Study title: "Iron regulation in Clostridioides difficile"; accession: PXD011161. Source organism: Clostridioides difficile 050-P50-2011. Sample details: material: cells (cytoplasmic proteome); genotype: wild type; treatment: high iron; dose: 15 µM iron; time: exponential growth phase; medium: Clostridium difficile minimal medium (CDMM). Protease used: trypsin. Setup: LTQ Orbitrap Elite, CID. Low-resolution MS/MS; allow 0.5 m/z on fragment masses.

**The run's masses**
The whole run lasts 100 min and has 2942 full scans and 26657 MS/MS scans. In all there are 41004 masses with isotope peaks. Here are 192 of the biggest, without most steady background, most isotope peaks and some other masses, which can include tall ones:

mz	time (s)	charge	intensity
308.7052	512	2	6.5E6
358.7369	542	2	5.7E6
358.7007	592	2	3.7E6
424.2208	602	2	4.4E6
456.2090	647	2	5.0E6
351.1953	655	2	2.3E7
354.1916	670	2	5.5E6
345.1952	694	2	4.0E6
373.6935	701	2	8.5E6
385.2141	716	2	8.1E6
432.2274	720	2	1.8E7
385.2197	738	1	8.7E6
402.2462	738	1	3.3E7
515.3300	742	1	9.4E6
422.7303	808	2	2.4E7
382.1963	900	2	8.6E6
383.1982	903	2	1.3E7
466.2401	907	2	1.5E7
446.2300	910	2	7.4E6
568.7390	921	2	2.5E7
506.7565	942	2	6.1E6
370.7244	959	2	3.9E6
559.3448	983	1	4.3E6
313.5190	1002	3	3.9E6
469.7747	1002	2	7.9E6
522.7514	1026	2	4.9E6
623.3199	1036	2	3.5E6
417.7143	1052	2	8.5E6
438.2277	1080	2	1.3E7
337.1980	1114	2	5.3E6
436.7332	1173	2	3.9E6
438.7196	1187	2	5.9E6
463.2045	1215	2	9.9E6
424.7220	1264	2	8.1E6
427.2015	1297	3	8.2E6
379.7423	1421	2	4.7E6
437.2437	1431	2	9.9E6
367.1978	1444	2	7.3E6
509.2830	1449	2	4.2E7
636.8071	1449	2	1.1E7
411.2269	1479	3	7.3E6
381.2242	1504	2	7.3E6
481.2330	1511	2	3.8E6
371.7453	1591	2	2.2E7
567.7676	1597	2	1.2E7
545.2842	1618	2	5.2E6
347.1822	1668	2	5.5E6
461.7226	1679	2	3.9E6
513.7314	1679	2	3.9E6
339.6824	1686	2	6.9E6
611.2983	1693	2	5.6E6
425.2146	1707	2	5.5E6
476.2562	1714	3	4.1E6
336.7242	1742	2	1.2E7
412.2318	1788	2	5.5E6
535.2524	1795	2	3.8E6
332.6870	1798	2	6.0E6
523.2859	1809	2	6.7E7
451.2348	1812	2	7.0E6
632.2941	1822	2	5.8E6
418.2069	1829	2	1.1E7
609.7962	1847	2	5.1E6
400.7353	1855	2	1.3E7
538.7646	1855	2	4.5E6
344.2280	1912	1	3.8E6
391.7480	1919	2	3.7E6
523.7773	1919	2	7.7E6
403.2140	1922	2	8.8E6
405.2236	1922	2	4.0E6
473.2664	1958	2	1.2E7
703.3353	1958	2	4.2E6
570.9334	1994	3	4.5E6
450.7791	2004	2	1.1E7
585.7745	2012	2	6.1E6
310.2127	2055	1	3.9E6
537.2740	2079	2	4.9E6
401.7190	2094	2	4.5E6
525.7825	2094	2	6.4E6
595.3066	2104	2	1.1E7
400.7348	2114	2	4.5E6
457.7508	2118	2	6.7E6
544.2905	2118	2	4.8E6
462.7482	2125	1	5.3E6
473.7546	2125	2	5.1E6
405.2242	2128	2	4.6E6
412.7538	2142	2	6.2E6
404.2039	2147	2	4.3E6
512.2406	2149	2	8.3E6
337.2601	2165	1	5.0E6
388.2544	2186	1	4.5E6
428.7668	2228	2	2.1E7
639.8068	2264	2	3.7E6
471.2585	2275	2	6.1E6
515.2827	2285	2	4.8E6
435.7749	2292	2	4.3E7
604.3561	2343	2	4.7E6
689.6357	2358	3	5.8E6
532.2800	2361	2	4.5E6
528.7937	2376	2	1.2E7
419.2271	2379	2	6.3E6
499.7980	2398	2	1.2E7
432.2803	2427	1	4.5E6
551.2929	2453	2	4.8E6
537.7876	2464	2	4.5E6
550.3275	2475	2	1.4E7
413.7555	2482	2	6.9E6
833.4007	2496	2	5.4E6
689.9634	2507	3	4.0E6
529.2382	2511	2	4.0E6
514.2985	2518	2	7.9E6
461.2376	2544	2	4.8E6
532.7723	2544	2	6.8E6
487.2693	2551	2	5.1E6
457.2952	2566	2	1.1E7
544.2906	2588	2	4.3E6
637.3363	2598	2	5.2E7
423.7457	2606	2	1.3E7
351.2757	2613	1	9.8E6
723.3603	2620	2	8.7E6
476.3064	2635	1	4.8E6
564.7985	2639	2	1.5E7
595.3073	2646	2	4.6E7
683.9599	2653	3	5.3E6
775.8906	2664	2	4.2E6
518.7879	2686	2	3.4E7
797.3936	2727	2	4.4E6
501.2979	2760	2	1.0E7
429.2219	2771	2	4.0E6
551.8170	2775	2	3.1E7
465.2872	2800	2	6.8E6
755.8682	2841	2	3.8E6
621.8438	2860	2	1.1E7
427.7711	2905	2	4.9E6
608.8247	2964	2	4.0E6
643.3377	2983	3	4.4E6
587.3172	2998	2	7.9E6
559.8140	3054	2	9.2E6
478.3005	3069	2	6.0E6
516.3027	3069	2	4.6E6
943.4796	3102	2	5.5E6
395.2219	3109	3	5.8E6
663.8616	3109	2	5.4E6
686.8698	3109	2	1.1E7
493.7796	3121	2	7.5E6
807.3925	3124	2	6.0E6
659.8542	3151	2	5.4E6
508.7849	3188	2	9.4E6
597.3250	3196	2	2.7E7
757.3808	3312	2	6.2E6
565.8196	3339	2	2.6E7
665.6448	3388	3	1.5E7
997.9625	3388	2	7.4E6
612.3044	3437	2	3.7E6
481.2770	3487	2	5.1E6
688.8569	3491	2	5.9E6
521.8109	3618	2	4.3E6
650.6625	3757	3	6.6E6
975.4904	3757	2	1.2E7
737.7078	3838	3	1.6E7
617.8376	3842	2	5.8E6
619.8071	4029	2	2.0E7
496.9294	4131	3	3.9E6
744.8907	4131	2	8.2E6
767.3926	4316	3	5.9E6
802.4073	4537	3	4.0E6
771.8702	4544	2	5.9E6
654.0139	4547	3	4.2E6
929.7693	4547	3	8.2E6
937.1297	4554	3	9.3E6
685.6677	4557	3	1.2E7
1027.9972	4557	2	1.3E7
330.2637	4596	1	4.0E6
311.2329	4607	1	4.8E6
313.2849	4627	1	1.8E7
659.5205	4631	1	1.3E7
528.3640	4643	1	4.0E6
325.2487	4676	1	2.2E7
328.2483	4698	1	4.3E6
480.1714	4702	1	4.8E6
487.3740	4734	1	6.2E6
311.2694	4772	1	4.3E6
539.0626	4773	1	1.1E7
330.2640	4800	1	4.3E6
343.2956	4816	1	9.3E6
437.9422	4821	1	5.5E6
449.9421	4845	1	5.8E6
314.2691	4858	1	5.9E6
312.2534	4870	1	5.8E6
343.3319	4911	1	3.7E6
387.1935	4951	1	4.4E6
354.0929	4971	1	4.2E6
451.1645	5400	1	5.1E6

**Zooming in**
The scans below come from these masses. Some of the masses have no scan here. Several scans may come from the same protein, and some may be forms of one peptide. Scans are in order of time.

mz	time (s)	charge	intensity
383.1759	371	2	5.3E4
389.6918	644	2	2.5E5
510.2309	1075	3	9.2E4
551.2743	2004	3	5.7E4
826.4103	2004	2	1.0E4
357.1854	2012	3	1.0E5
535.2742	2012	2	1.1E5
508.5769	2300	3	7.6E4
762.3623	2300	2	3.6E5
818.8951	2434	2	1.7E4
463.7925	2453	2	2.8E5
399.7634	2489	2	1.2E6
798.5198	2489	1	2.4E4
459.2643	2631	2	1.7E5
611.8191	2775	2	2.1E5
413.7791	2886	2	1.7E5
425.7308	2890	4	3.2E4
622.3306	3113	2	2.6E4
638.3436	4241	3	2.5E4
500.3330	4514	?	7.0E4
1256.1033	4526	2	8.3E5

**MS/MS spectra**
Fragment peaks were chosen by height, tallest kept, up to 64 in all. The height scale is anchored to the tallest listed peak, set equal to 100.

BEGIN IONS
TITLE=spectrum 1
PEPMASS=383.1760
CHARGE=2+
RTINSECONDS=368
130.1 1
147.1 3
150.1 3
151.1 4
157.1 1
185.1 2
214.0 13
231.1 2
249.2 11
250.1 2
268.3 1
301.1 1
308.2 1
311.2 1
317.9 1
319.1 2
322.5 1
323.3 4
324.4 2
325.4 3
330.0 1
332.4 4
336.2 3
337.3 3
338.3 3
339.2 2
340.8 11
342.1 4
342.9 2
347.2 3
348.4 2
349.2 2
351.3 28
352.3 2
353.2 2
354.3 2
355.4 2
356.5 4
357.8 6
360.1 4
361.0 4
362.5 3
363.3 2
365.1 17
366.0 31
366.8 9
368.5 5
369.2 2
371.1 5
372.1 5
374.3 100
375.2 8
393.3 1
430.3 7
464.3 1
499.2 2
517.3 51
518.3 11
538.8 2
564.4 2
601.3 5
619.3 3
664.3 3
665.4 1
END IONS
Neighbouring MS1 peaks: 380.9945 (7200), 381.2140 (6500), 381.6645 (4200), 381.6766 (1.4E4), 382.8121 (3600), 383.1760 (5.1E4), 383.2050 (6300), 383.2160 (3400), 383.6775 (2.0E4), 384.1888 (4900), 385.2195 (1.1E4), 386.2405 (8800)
Best match: TM[+15.9949]SGPEK (85%) or something unlisted (15%)
From: Uncharacterized protein (BN1095_340104, A0A031WFX4)
Fragment matches:
y1+: 147.1
b2-H2O+: 231.1
b2+: 249.2
b3+: 336.2
prec-H2O++: 374.3
y4+: 430.3
y5+: 517.3
y5+ 13C: 518.3
b6-H2O+: 601.3
b6+: 619.3
y6+: 664.3
y6+ 13C: 665.4

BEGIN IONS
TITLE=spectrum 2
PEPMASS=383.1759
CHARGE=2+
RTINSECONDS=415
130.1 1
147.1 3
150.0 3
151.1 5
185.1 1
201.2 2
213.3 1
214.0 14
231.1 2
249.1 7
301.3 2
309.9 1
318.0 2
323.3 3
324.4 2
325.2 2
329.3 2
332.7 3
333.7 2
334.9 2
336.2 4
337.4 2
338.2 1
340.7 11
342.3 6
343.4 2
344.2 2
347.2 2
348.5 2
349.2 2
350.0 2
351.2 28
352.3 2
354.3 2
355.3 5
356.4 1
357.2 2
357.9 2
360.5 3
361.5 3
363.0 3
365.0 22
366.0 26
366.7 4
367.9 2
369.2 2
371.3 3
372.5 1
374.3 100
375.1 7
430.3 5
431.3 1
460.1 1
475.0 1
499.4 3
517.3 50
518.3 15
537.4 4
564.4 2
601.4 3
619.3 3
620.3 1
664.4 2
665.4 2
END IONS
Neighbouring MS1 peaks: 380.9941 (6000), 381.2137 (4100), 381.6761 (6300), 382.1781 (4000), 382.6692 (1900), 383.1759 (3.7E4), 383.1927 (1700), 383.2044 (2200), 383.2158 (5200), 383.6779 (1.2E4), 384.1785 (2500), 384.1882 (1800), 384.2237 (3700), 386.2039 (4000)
The same precursor as scan 1. Shared peaks include that scan's b2+, b3+, b6+, y1+, y4+, y5+ and y6+.
Best match: TM[+15.9949]SGPEK (70%) or something unlisted (30%)
From: Uncharacterized protein (BN1095_340104, A0A031WFX4), if the peptide is right
Fragment matches:
y1+: 147.1
b2+: 249.1
y6++: 332.7
b3+: 336.2
y3-H2O+: 355.3
y3-H2O+ 13C: 356.4
prec-H2O++: 374.3
y4+: 430.3
y4+ 13C: 431.3
y5+: 517.3
y5+ 13C: 518.3
b6+: 619.3
y6+: 664.4

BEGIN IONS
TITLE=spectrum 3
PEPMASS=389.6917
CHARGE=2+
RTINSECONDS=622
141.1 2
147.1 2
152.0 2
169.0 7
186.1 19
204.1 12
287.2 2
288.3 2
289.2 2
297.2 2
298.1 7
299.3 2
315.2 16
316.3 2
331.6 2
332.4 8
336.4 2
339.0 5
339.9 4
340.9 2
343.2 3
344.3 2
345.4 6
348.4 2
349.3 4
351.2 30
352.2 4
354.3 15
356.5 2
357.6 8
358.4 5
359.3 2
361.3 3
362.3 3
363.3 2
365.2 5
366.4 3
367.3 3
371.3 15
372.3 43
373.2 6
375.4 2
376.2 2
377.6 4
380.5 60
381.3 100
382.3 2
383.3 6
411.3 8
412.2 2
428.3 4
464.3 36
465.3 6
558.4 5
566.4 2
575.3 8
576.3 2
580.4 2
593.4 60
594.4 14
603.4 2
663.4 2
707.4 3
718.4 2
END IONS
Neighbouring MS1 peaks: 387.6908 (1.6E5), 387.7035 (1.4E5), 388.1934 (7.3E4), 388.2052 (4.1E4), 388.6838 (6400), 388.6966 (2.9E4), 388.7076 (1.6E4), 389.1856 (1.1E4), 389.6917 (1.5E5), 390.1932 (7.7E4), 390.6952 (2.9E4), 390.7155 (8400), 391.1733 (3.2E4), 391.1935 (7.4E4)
Best match: ANEIM[+15.9949]GK (99%)
From: Uncharacterized protein (BN1095_340104, A0A031WFX4)
Fragment matches:
y1+: 147.1
b2-NH3+: 169.0
b2+: 186.1
y2+: 204.1
a3+: 287.2
b3-NH3+: 298.1
b3+: 315.2
y3+: 351.2
y3+ 13C: 352.2
y6++: 354.3
prec-H2O++: 380.5
b4-NH3+: 411.3
b4-NH3+ 13C: 412.2
b4+: 428.3
y4+: 464.3
y4+ 13C: 465.3
y5+: 593.4
y5+ 13C: 594.4
y6+: 707.4

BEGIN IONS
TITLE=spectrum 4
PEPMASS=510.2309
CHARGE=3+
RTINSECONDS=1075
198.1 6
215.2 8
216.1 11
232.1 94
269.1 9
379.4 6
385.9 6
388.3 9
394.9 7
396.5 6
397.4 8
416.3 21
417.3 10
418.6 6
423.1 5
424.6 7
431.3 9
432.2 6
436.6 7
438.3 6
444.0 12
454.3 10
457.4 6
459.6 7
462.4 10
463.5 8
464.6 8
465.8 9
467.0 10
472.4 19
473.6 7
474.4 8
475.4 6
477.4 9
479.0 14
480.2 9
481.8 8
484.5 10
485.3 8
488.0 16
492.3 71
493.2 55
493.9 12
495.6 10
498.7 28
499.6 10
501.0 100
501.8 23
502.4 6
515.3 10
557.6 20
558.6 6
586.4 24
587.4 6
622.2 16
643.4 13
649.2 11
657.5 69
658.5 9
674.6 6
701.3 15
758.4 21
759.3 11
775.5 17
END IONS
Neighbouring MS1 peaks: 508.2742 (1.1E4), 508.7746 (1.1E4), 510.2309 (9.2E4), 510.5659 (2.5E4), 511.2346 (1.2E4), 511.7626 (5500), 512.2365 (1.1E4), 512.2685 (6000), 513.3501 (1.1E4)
Best match: unknown

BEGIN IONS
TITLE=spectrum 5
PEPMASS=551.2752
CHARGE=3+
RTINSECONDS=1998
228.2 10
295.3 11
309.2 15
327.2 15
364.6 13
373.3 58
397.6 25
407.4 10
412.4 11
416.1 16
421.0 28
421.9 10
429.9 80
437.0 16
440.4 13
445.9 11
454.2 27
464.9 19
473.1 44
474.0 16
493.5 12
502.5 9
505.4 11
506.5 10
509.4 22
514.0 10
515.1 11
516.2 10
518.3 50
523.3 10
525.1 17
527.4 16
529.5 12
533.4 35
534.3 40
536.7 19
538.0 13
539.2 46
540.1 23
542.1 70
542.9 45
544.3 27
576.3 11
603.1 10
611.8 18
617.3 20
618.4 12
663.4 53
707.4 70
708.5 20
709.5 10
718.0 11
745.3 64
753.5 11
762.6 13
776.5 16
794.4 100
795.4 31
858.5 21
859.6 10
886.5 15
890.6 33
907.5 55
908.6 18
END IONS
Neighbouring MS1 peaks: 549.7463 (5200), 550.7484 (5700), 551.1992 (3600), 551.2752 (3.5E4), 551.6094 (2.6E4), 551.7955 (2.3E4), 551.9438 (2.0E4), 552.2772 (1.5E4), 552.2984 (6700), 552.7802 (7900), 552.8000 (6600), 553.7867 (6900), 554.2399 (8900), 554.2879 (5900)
Best match: KNQM[+15.9949]VQISYNPDAK (99%)
From: Uncharacterized protein (BN1095_340104, A0A031WFX4)
Fragment matches:
b5++: 309.2
b6++: 373.3
y7++: 397.6
b7++: 429.9
y8++: 454.2
b8++: 473.1
b4+ or y9++: 518.3
y5+: 544.3
b10++: 611.8
b5+: 617.3
y6+: 707.4
y6+ 13C: 708.5
b12++: 718.0
b6+: 745.3
b13++ or y13-H2O++: 753.5
y13++: 762.6
y7+: 794.4
y7+ 13C: 795.4
b7+: 858.5
b7+ 13C: 859.6
y8+: 907.5
y8+ 13C: 908.6

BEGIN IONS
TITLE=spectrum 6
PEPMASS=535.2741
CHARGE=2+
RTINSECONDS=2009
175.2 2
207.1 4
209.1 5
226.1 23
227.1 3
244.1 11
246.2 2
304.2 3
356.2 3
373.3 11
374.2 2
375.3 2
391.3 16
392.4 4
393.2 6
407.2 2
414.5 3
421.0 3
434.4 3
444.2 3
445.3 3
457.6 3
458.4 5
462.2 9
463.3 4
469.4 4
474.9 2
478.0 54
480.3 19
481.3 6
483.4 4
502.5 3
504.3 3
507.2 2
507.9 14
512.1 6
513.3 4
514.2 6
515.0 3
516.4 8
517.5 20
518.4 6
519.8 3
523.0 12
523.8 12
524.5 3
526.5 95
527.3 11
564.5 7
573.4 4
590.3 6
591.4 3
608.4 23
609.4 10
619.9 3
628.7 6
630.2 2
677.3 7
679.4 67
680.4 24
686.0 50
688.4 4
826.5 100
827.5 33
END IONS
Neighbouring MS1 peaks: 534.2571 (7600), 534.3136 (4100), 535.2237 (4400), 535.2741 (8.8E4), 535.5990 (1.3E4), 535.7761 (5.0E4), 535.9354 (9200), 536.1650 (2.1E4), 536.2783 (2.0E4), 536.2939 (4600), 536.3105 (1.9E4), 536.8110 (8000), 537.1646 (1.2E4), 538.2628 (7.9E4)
Best match: DKFAQSFAR (99%)
From: Uncharacterized protein (BN1095_340104, A0A031WFX4)
Fragment matches:
y1+: 175.2
b2-H2O+: 226.1
b2+: 244.1
y2+: 246.2
b3-H2O+: 373.3
y3-H2O+: 375.3
b3+: 391.3
b3+ 13C: 392.4
y3+: 393.2
b4-H2O+: 444.2
b4-NH3+: 445.3
b4+: 462.2
y8++: 478.0
y4+: 480.3
y4+ 13C: 481.3
prec-H2O++: 526.5
b5-NH3+: 573.4
y5+: 608.4
y5+ 13C: 609.4
b6+: 677.3
y6+: 679.4
y6+ 13C: 680.4
y7+: 826.5
y7+ 13C: 827.5

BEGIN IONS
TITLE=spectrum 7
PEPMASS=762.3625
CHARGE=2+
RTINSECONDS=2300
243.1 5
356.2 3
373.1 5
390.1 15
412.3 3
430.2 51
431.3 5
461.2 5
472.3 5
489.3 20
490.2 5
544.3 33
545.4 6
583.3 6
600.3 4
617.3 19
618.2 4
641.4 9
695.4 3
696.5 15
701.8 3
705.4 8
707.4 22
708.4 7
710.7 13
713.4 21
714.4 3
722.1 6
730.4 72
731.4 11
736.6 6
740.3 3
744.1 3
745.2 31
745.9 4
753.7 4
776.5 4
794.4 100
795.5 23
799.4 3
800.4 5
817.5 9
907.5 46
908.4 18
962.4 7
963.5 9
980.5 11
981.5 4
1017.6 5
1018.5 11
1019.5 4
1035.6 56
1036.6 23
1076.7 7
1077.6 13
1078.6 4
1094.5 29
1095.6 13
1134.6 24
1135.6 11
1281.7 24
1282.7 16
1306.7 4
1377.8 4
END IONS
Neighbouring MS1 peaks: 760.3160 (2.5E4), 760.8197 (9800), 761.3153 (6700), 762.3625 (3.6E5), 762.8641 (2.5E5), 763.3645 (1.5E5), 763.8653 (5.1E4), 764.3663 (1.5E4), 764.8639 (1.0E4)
Compared with scan 5, the neutral mass is about 128.09 Da lighter. Recurring here: that scan's y5+, y6+, y7+ and y8+. Shifted by that mass: scan 5's b5+ to 489.3 (b4+ here), b6+ to 617.3 (b5+ here), b7+ to 730.4 (b6+ here).
Best match: NQM[+15.9949]VQISYNPDAK (99%)
From: Uncharacterized protein (BN1095_340104, A0A031WFX4)
Fragment matches:
b2+: 243.1
b3-NH3+: 373.1
b3+: 390.1
y4-H2O+: 412.3
y4+: 430.2
y4+ 13C: 431.3
a4+: 461.2
b4-NH3+: 472.3
b4+: 489.3
b4+ 13C: 490.2
y5+: 544.3
y5+ 13C: 545.4
b5-NH3+: 600.3
b5+: 617.3
b5+ 13C: 618.2
y11++: 641.4
y12-H2O++: 696.5
y12++: 705.4
y6+: 707.4
y6+ 13C: 708.4
b6-NH3+: 713.4
b6-NH3+ 13C: 714.4
b6+: 730.4
b6+ 13C: 731.4
y7-H2O+: 776.5
y7+: 794.4
y7+ 13C: 795.5
b7-H2O+: 799.4
b7-NH3+: 800.4
b7+: 817.5
y8+: 907.5
y8+ 13C: 908.4
b8-H2O+: 962.4
b8-NH3+: 963.5
b8+: 980.5
b8+ 13C: 981.5
y9-H2O+: 1017.6
y9-NH3+: 1018.5
y9-NH3+ 13C: 1019.5
y9+: 1035.6
y9+ 13C: 1036.6
b9-NH3+: 1077.6
b9-NH3+ 13C: 1078.6
b9+: 1094.5
b9+ 13C: 1095.6
y10+: 1134.6
y10+ 13C: 1135.6
y11+: 1281.7
y11+ 13C: 1282.7
b11+: 1306.7
b12+: 1377.8

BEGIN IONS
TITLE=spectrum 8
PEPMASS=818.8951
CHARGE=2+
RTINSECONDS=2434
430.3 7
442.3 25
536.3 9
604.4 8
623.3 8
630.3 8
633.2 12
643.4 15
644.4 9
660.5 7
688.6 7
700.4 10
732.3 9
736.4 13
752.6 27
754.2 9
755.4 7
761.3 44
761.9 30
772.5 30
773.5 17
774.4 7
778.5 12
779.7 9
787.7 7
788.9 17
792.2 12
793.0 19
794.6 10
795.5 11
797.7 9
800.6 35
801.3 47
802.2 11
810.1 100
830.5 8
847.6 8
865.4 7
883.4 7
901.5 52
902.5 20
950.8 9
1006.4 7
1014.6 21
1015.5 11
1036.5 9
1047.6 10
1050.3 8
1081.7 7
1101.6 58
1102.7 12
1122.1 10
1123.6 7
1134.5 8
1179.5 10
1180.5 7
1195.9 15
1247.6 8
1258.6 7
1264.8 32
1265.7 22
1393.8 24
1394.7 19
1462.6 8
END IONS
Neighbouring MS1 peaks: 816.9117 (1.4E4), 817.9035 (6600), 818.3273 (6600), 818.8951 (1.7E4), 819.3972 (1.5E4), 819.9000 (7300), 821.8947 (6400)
Best match: DKEYSLEENSPGIR (99%)
From: Nucleoside kinase (KRQ00_003296, A0A9P3U1Y6)
Fragment matches:
y4+: 442.3
b4+: 536.3
b5+: 623.3
y6+: 643.4
b6+: 736.4
y13-H2O++: 752.6
y13++: 761.3
y7+: 772.5
y7+ 13C: 773.5
prec-H2O++: 810.1
b7+: 865.4
y8-H2O+: 883.4
y8+: 901.5
y8+ 13C: 902.5
y9+: 1014.6
y9+ 13C: 1015.5
y10+: 1101.6
y10+ 13C: 1102.7
y11-NH3+: 1247.6
y11+: 1264.8
y11+ 13C: 1265.7
y12+: 1393.8
y12+ 13C: 1394.7
b13+: 1462.6

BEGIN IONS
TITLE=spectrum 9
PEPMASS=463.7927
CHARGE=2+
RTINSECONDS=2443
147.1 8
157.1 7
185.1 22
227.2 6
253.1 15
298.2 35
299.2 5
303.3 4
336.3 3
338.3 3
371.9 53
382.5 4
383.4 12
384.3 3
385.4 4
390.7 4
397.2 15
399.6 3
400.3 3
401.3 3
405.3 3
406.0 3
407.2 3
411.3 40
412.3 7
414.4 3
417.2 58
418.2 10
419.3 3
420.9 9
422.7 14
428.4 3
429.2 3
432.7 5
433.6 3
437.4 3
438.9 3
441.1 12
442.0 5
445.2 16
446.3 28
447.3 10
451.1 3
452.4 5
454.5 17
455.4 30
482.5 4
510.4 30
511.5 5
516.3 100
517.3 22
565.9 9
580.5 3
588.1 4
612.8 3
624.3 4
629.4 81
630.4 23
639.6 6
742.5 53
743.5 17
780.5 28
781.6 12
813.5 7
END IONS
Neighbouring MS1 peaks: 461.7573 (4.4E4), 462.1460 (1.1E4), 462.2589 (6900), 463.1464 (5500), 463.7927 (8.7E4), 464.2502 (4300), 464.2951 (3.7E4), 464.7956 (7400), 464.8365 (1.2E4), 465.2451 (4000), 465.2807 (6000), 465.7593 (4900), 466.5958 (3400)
Best match: IAILVNRQ (99%)
From: Uncharacterized protein (BN1095_340104, A0A031WFX4)
Fragment matches:
y1+: 147.1
a2+: 157.1
b2+: 185.1
b3+: 298.2
y2+: 303.3
y6++: 371.9
y3-NH3+: 400.3
b4+: 411.3
b4+ 13C: 412.3
y3+: 417.2
y3+ 13C: 418.2
b5+: 510.4
b5+ 13C: 511.5
y4+: 516.3
y4+ 13C: 517.3
b6+: 624.3
y5+: 629.4
y5+ 13C: 630.4
y6+: 742.5
y6+ 13C: 743.5
b7+: 780.5
b7+ 13C: 781.6
y7+: 813.5

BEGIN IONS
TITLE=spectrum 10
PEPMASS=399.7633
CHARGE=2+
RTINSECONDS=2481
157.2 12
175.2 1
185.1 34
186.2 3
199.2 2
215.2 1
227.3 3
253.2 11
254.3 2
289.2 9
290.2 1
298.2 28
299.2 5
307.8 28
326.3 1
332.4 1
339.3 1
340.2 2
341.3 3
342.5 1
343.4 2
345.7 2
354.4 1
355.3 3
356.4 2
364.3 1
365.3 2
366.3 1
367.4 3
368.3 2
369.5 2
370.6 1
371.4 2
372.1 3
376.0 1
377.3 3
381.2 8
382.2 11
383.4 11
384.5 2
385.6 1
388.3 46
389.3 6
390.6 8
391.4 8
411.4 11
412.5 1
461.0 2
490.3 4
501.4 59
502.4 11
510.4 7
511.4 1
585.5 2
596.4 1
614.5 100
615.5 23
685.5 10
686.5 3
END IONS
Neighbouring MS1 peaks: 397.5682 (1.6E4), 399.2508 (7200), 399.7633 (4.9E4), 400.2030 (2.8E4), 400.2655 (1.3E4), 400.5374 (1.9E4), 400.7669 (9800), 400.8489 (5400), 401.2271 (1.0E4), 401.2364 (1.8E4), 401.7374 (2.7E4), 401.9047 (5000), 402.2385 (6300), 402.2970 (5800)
Compared with scan 9, the neutral mass is about 128.06 Da lighter. Shared peaks include that scan's b2+, b3+, b4+ and b5+. Shifted by that mass, divided by the ion's charge: scan 9's y3+ to 289.2 (y2+ here), y4+ to 388.3 (y3+ here), y5+ to 501.4 (y4+ here), y6+ to 614.5 (y5+ here), y6++ to 307.8 (y5++ here).
Best match: IAILVNR (99%)
From: Uncharacterized protein (BN1095_340104, A0A031WFX4)
Fragment matches:
a2+ or y1-H2O+: 157.2
b2+: 185.1
y2+: 289.2
b3+: 298.2
y5++: 307.8
y3+: 388.3
y3+ 13C: 389.3
b4+: 411.4
b4+ 13C: 412.5
y4+: 501.4
y4+ 13C: 502.4
b5+: 510.4
b5+ 13C: 511.4
y5+: 614.5
y5+ 13C: 615.5
y6+: 685.5
y6+ 13C: 686.5

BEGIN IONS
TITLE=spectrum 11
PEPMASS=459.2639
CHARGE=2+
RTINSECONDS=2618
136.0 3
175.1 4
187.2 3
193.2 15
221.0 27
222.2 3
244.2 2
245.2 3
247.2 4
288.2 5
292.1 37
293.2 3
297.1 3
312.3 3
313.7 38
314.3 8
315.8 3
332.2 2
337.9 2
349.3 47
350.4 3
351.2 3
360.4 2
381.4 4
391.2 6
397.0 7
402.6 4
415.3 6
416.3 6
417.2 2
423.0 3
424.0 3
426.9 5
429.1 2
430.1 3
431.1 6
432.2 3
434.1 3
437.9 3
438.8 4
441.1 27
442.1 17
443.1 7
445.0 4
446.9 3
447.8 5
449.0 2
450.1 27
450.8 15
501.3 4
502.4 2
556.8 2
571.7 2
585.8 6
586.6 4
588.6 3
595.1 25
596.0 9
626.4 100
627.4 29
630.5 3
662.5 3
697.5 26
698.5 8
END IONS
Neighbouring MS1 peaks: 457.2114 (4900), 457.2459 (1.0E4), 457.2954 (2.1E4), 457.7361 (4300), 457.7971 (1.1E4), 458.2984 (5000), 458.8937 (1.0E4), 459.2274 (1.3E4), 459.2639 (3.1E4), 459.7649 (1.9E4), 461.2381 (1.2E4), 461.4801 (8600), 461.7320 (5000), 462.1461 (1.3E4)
Best match: GYAPLQIR (99%)
From: Metal-dependent peptidase (KRM00_003085, A0A170Y0P9)
Fragment matches:
imm. Y: 136.0
y1+: 175.1
a2+: 193.2
b2+: 221.0
y2+: 288.2
b3+: 292.1
y5++: 313.7
y6++: 349.3
y3+: 416.3
y3+ 13C: 417.2
prec-H2O++: 450.1
y5+: 626.4
y5+ 13C: 627.4
y6+: 697.5
y6+ 13C: 698.5

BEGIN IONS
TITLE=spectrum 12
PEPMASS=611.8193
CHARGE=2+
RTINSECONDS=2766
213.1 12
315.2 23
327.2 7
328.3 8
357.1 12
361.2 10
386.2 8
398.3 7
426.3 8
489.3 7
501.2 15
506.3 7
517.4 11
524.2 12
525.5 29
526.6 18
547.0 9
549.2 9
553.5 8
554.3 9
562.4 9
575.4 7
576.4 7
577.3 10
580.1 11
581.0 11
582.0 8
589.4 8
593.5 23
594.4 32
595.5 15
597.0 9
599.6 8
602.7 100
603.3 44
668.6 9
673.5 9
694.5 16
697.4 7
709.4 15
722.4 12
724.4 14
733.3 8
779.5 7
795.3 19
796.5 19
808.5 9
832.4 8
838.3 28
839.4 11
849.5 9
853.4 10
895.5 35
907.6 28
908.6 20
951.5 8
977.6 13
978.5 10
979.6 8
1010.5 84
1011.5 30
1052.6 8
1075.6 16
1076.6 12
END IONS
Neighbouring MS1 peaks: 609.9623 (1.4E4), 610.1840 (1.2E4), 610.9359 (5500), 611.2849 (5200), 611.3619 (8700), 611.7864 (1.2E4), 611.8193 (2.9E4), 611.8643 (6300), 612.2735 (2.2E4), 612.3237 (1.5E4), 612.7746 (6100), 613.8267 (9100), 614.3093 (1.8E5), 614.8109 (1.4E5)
Best match: VLDSNGLYDVK (99%)
From: Metal-dependent peptidase (KRM00_003085, A0A170Y0P9)
Fragment matches:
b2+: 213.1
b3+: 328.3
y3+: 361.2
b4-NH3+: 398.3
y4-H2O+: 506.3
y4+: 524.2
y10-H2O++: 553.5
y10++: 562.4
prec-H2O++: 602.7
y6+: 694.5
y7+: 808.5
y8+: 895.5
b9+: 977.6
b9+ 13C: 978.5
y9+: 1010.5
y9+ 13C: 1011.5

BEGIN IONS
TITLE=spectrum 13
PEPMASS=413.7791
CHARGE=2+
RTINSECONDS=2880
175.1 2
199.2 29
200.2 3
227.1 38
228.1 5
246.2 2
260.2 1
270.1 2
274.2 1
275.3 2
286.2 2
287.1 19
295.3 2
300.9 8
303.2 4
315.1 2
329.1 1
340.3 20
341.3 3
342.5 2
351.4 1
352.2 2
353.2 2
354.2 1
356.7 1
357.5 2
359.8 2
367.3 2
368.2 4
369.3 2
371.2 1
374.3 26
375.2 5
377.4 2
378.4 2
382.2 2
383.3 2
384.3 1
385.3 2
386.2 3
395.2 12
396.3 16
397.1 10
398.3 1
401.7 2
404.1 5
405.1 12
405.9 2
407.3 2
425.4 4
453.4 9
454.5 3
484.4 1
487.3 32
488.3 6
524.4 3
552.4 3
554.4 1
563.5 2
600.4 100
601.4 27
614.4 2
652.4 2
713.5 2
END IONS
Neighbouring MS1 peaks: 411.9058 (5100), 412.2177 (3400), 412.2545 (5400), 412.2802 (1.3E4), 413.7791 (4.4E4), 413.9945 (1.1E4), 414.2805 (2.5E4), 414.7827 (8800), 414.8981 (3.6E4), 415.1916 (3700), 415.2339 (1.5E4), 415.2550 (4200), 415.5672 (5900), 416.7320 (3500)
Best match: LLLIAQR (99%)
From: Metal-dependent peptidase (KRM00_003085, A0A170Y0P9)
Fragment matches:
a2+: 199.2
b2+: 227.1
y2+: 303.2
b3+: 340.3
y3+: 374.3
y3+ 13C: 375.2
prec-H2O++: 405.1
a4+: 425.4
b4+: 453.4
b4+ 13C: 454.5
y4+: 487.3
y4+ 13C: 488.3
b5+: 524.4
y5+: 600.4
y5+ 13C: 601.4
b6+: 652.4
y6+: 713.5

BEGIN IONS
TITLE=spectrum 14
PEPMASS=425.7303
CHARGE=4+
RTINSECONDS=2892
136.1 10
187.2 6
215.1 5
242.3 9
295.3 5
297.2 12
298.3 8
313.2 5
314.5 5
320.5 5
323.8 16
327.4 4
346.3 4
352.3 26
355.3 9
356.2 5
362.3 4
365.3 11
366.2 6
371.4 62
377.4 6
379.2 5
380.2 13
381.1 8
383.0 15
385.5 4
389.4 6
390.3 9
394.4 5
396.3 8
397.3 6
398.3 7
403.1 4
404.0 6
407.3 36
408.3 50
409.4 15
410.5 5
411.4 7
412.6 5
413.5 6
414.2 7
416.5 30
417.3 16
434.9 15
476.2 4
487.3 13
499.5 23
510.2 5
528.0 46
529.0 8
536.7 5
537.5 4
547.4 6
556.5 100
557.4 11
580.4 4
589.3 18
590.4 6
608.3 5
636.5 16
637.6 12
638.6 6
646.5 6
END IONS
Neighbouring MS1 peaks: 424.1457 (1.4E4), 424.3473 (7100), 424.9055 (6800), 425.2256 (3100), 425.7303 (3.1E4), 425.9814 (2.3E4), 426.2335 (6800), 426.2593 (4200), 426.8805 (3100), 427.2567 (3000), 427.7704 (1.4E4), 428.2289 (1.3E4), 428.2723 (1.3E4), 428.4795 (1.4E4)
Best match: LQIAYGGEDLEHVKK (99%)
From: Uncharacterized protein (BN1095_340104, A0A031WFX4)
Fragment matches:
imm. Y: 136.1
b2+: 242.3
b7++ or y9+++: 352.3
b3+: 355.3
y10+++: 371.4
b8++: 416.5
y7++: 434.9
y13+++: 487.3
y8++: 499.5
y9++: 528.0
y10++: 556.5
b5+: 589.3
b5+ 13C: 590.4
b6+: 646.5

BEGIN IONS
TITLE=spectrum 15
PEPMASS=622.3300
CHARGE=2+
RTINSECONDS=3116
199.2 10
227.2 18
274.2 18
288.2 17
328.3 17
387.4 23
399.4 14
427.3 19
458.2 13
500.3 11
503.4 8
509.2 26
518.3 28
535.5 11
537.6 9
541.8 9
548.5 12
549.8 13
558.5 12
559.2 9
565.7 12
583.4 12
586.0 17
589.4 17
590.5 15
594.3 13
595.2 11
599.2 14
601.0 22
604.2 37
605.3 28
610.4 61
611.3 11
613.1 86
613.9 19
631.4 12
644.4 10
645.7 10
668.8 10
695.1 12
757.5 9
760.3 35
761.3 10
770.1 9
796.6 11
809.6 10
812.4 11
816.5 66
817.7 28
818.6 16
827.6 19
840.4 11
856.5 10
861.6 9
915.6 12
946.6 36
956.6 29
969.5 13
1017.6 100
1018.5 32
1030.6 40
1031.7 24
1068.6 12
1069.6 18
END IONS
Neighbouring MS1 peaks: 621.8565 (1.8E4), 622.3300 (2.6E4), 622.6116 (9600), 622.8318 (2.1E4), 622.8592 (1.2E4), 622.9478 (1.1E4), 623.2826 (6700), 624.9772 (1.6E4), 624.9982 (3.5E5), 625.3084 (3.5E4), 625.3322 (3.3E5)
Best match: LLAGEEIDDIR (99%)
From: Nucleoside kinase (KRQ00_003296, A0A9P3U1Y6)
Fragment matches:
b2+: 227.2
y2+: 288.2
y4-H2O+ or y9-H2O++: 500.3
y4+: 518.3
prec-H2O++: 613.1
y5+: 631.4
y8+: 946.6
b9+: 956.6
y9+: 1017.6
y9+ 13C: 1018.5
b10+: 1069.6

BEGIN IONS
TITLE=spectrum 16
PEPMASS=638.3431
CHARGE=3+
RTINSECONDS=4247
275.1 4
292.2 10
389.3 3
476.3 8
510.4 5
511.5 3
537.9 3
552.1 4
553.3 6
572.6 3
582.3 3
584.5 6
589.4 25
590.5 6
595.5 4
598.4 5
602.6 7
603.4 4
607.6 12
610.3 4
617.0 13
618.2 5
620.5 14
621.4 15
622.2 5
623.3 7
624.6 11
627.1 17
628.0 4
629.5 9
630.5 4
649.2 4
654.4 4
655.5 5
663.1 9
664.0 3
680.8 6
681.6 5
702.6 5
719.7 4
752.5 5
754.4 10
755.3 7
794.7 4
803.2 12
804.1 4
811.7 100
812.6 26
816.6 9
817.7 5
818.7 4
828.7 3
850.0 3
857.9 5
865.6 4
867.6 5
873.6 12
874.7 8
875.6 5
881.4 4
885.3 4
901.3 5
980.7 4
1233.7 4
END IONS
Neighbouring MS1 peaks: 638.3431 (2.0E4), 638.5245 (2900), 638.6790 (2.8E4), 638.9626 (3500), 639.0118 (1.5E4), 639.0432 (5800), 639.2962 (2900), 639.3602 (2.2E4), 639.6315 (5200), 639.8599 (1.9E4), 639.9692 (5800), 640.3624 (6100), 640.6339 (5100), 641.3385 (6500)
Best match: YQNFKPYVGNLISLEK (99%)
From: Uncharacterized protein (BN1095_340104, A0A031WFX4)
Fragment matches:
b2-NH3+: 275.1
b2+: 292.2
y3+: 389.3
y4+: 476.3
b4+: 553.3
y5+: 589.4
y5+ 13C: 590.5
y11++: 617.0
b11++: 663.1
y6+: 702.6
y14++: 811.7
y7+: 816.6
y7+ 13C: 817.7
y8+: 873.6
y8+ 13C: 874.7

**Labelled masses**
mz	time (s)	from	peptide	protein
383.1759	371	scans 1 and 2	TM[+15.9949]SGPEK	Uncharacterized protein (A0A031WFX4)
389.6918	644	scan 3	ANEIM[+15.9949]GK	Uncharacterized protein (A0A031WFX4)
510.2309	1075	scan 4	unknown	-
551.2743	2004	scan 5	KNQM[+15.9949]VQISYNPDAK	Uncharacterized protein (A0A031WFX4)
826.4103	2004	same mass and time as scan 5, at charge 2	KNQM[+15.9949]VQISYNPDAK	Uncharacterized protein (A0A031WFX4)
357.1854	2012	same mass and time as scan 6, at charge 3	DKFAQSFAR	Uncharacterized protein (A0A031WFX4)
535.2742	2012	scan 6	DKFAQSFAR	Uncharacterized protein (A0A031WFX4)
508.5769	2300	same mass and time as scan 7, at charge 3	NQM[+15.9949]VQISYNPDAK	Uncharacterized protein (A0A031WFX4)
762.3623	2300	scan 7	NQM[+15.9949]VQISYNPDAK	Uncharacterized protein (A0A031WFX4)
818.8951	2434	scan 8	DKEYSLEENSPGIR	Nucleoside kinase (A0A9P3U1Y6)
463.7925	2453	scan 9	IAILVNRQ	Uncharacterized protein (A0A031WFX4)
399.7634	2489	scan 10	IAILVNR	Uncharacterized protein (A0A031WFX4)
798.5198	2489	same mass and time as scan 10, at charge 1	IAILVNR	Uncharacterized protein (A0A031WFX4)
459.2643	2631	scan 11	GYAPLQIR	Metal-dependent peptidase (A0A170Y0P9)
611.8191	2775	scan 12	VLDSNGLYDVK	Metal-dependent peptidase (A0A170Y0P9)
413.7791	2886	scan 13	LLLIAQR	Metal-dependent peptidase (A0A170Y0P9)
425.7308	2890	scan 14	LQIAYGGEDLEHVKK	Uncharacterized protein (A0A031WFX4)
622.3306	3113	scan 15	LLAGEEIDDIR	Nucleoside kinase (A0A9P3U1Y6)
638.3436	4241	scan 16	YQNFKPYVGNLISLEK	Uncharacterized protein (A0A031WFX4)
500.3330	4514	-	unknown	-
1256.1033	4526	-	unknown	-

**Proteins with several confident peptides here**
- Scans 1, 3, 5, 6, 7, 9, 10, 14 and 16: 9 peptides of Uncharacterized protein (BN1095_340104, A0A031WFX4). These scans cover residues 5-13, 16-22, 24-30, 82-97 and 116-151 of its 151 residues. Scan 2 may belong here too.
- Scans 8 and 15: 2 peptides of Nucleoside kinase (KRQ00_003296, A0A9P3U1Y6). These scans cover residues 12-25 and 363-373 of its 555 residues.
- Scans 11, 12 and 13: 3 peptides of Metal-dependent peptidase (KRM00_003085, A0A170Y0P9). These scans cover residues 57-67, 117-124 and 224-230 of its 233 residues.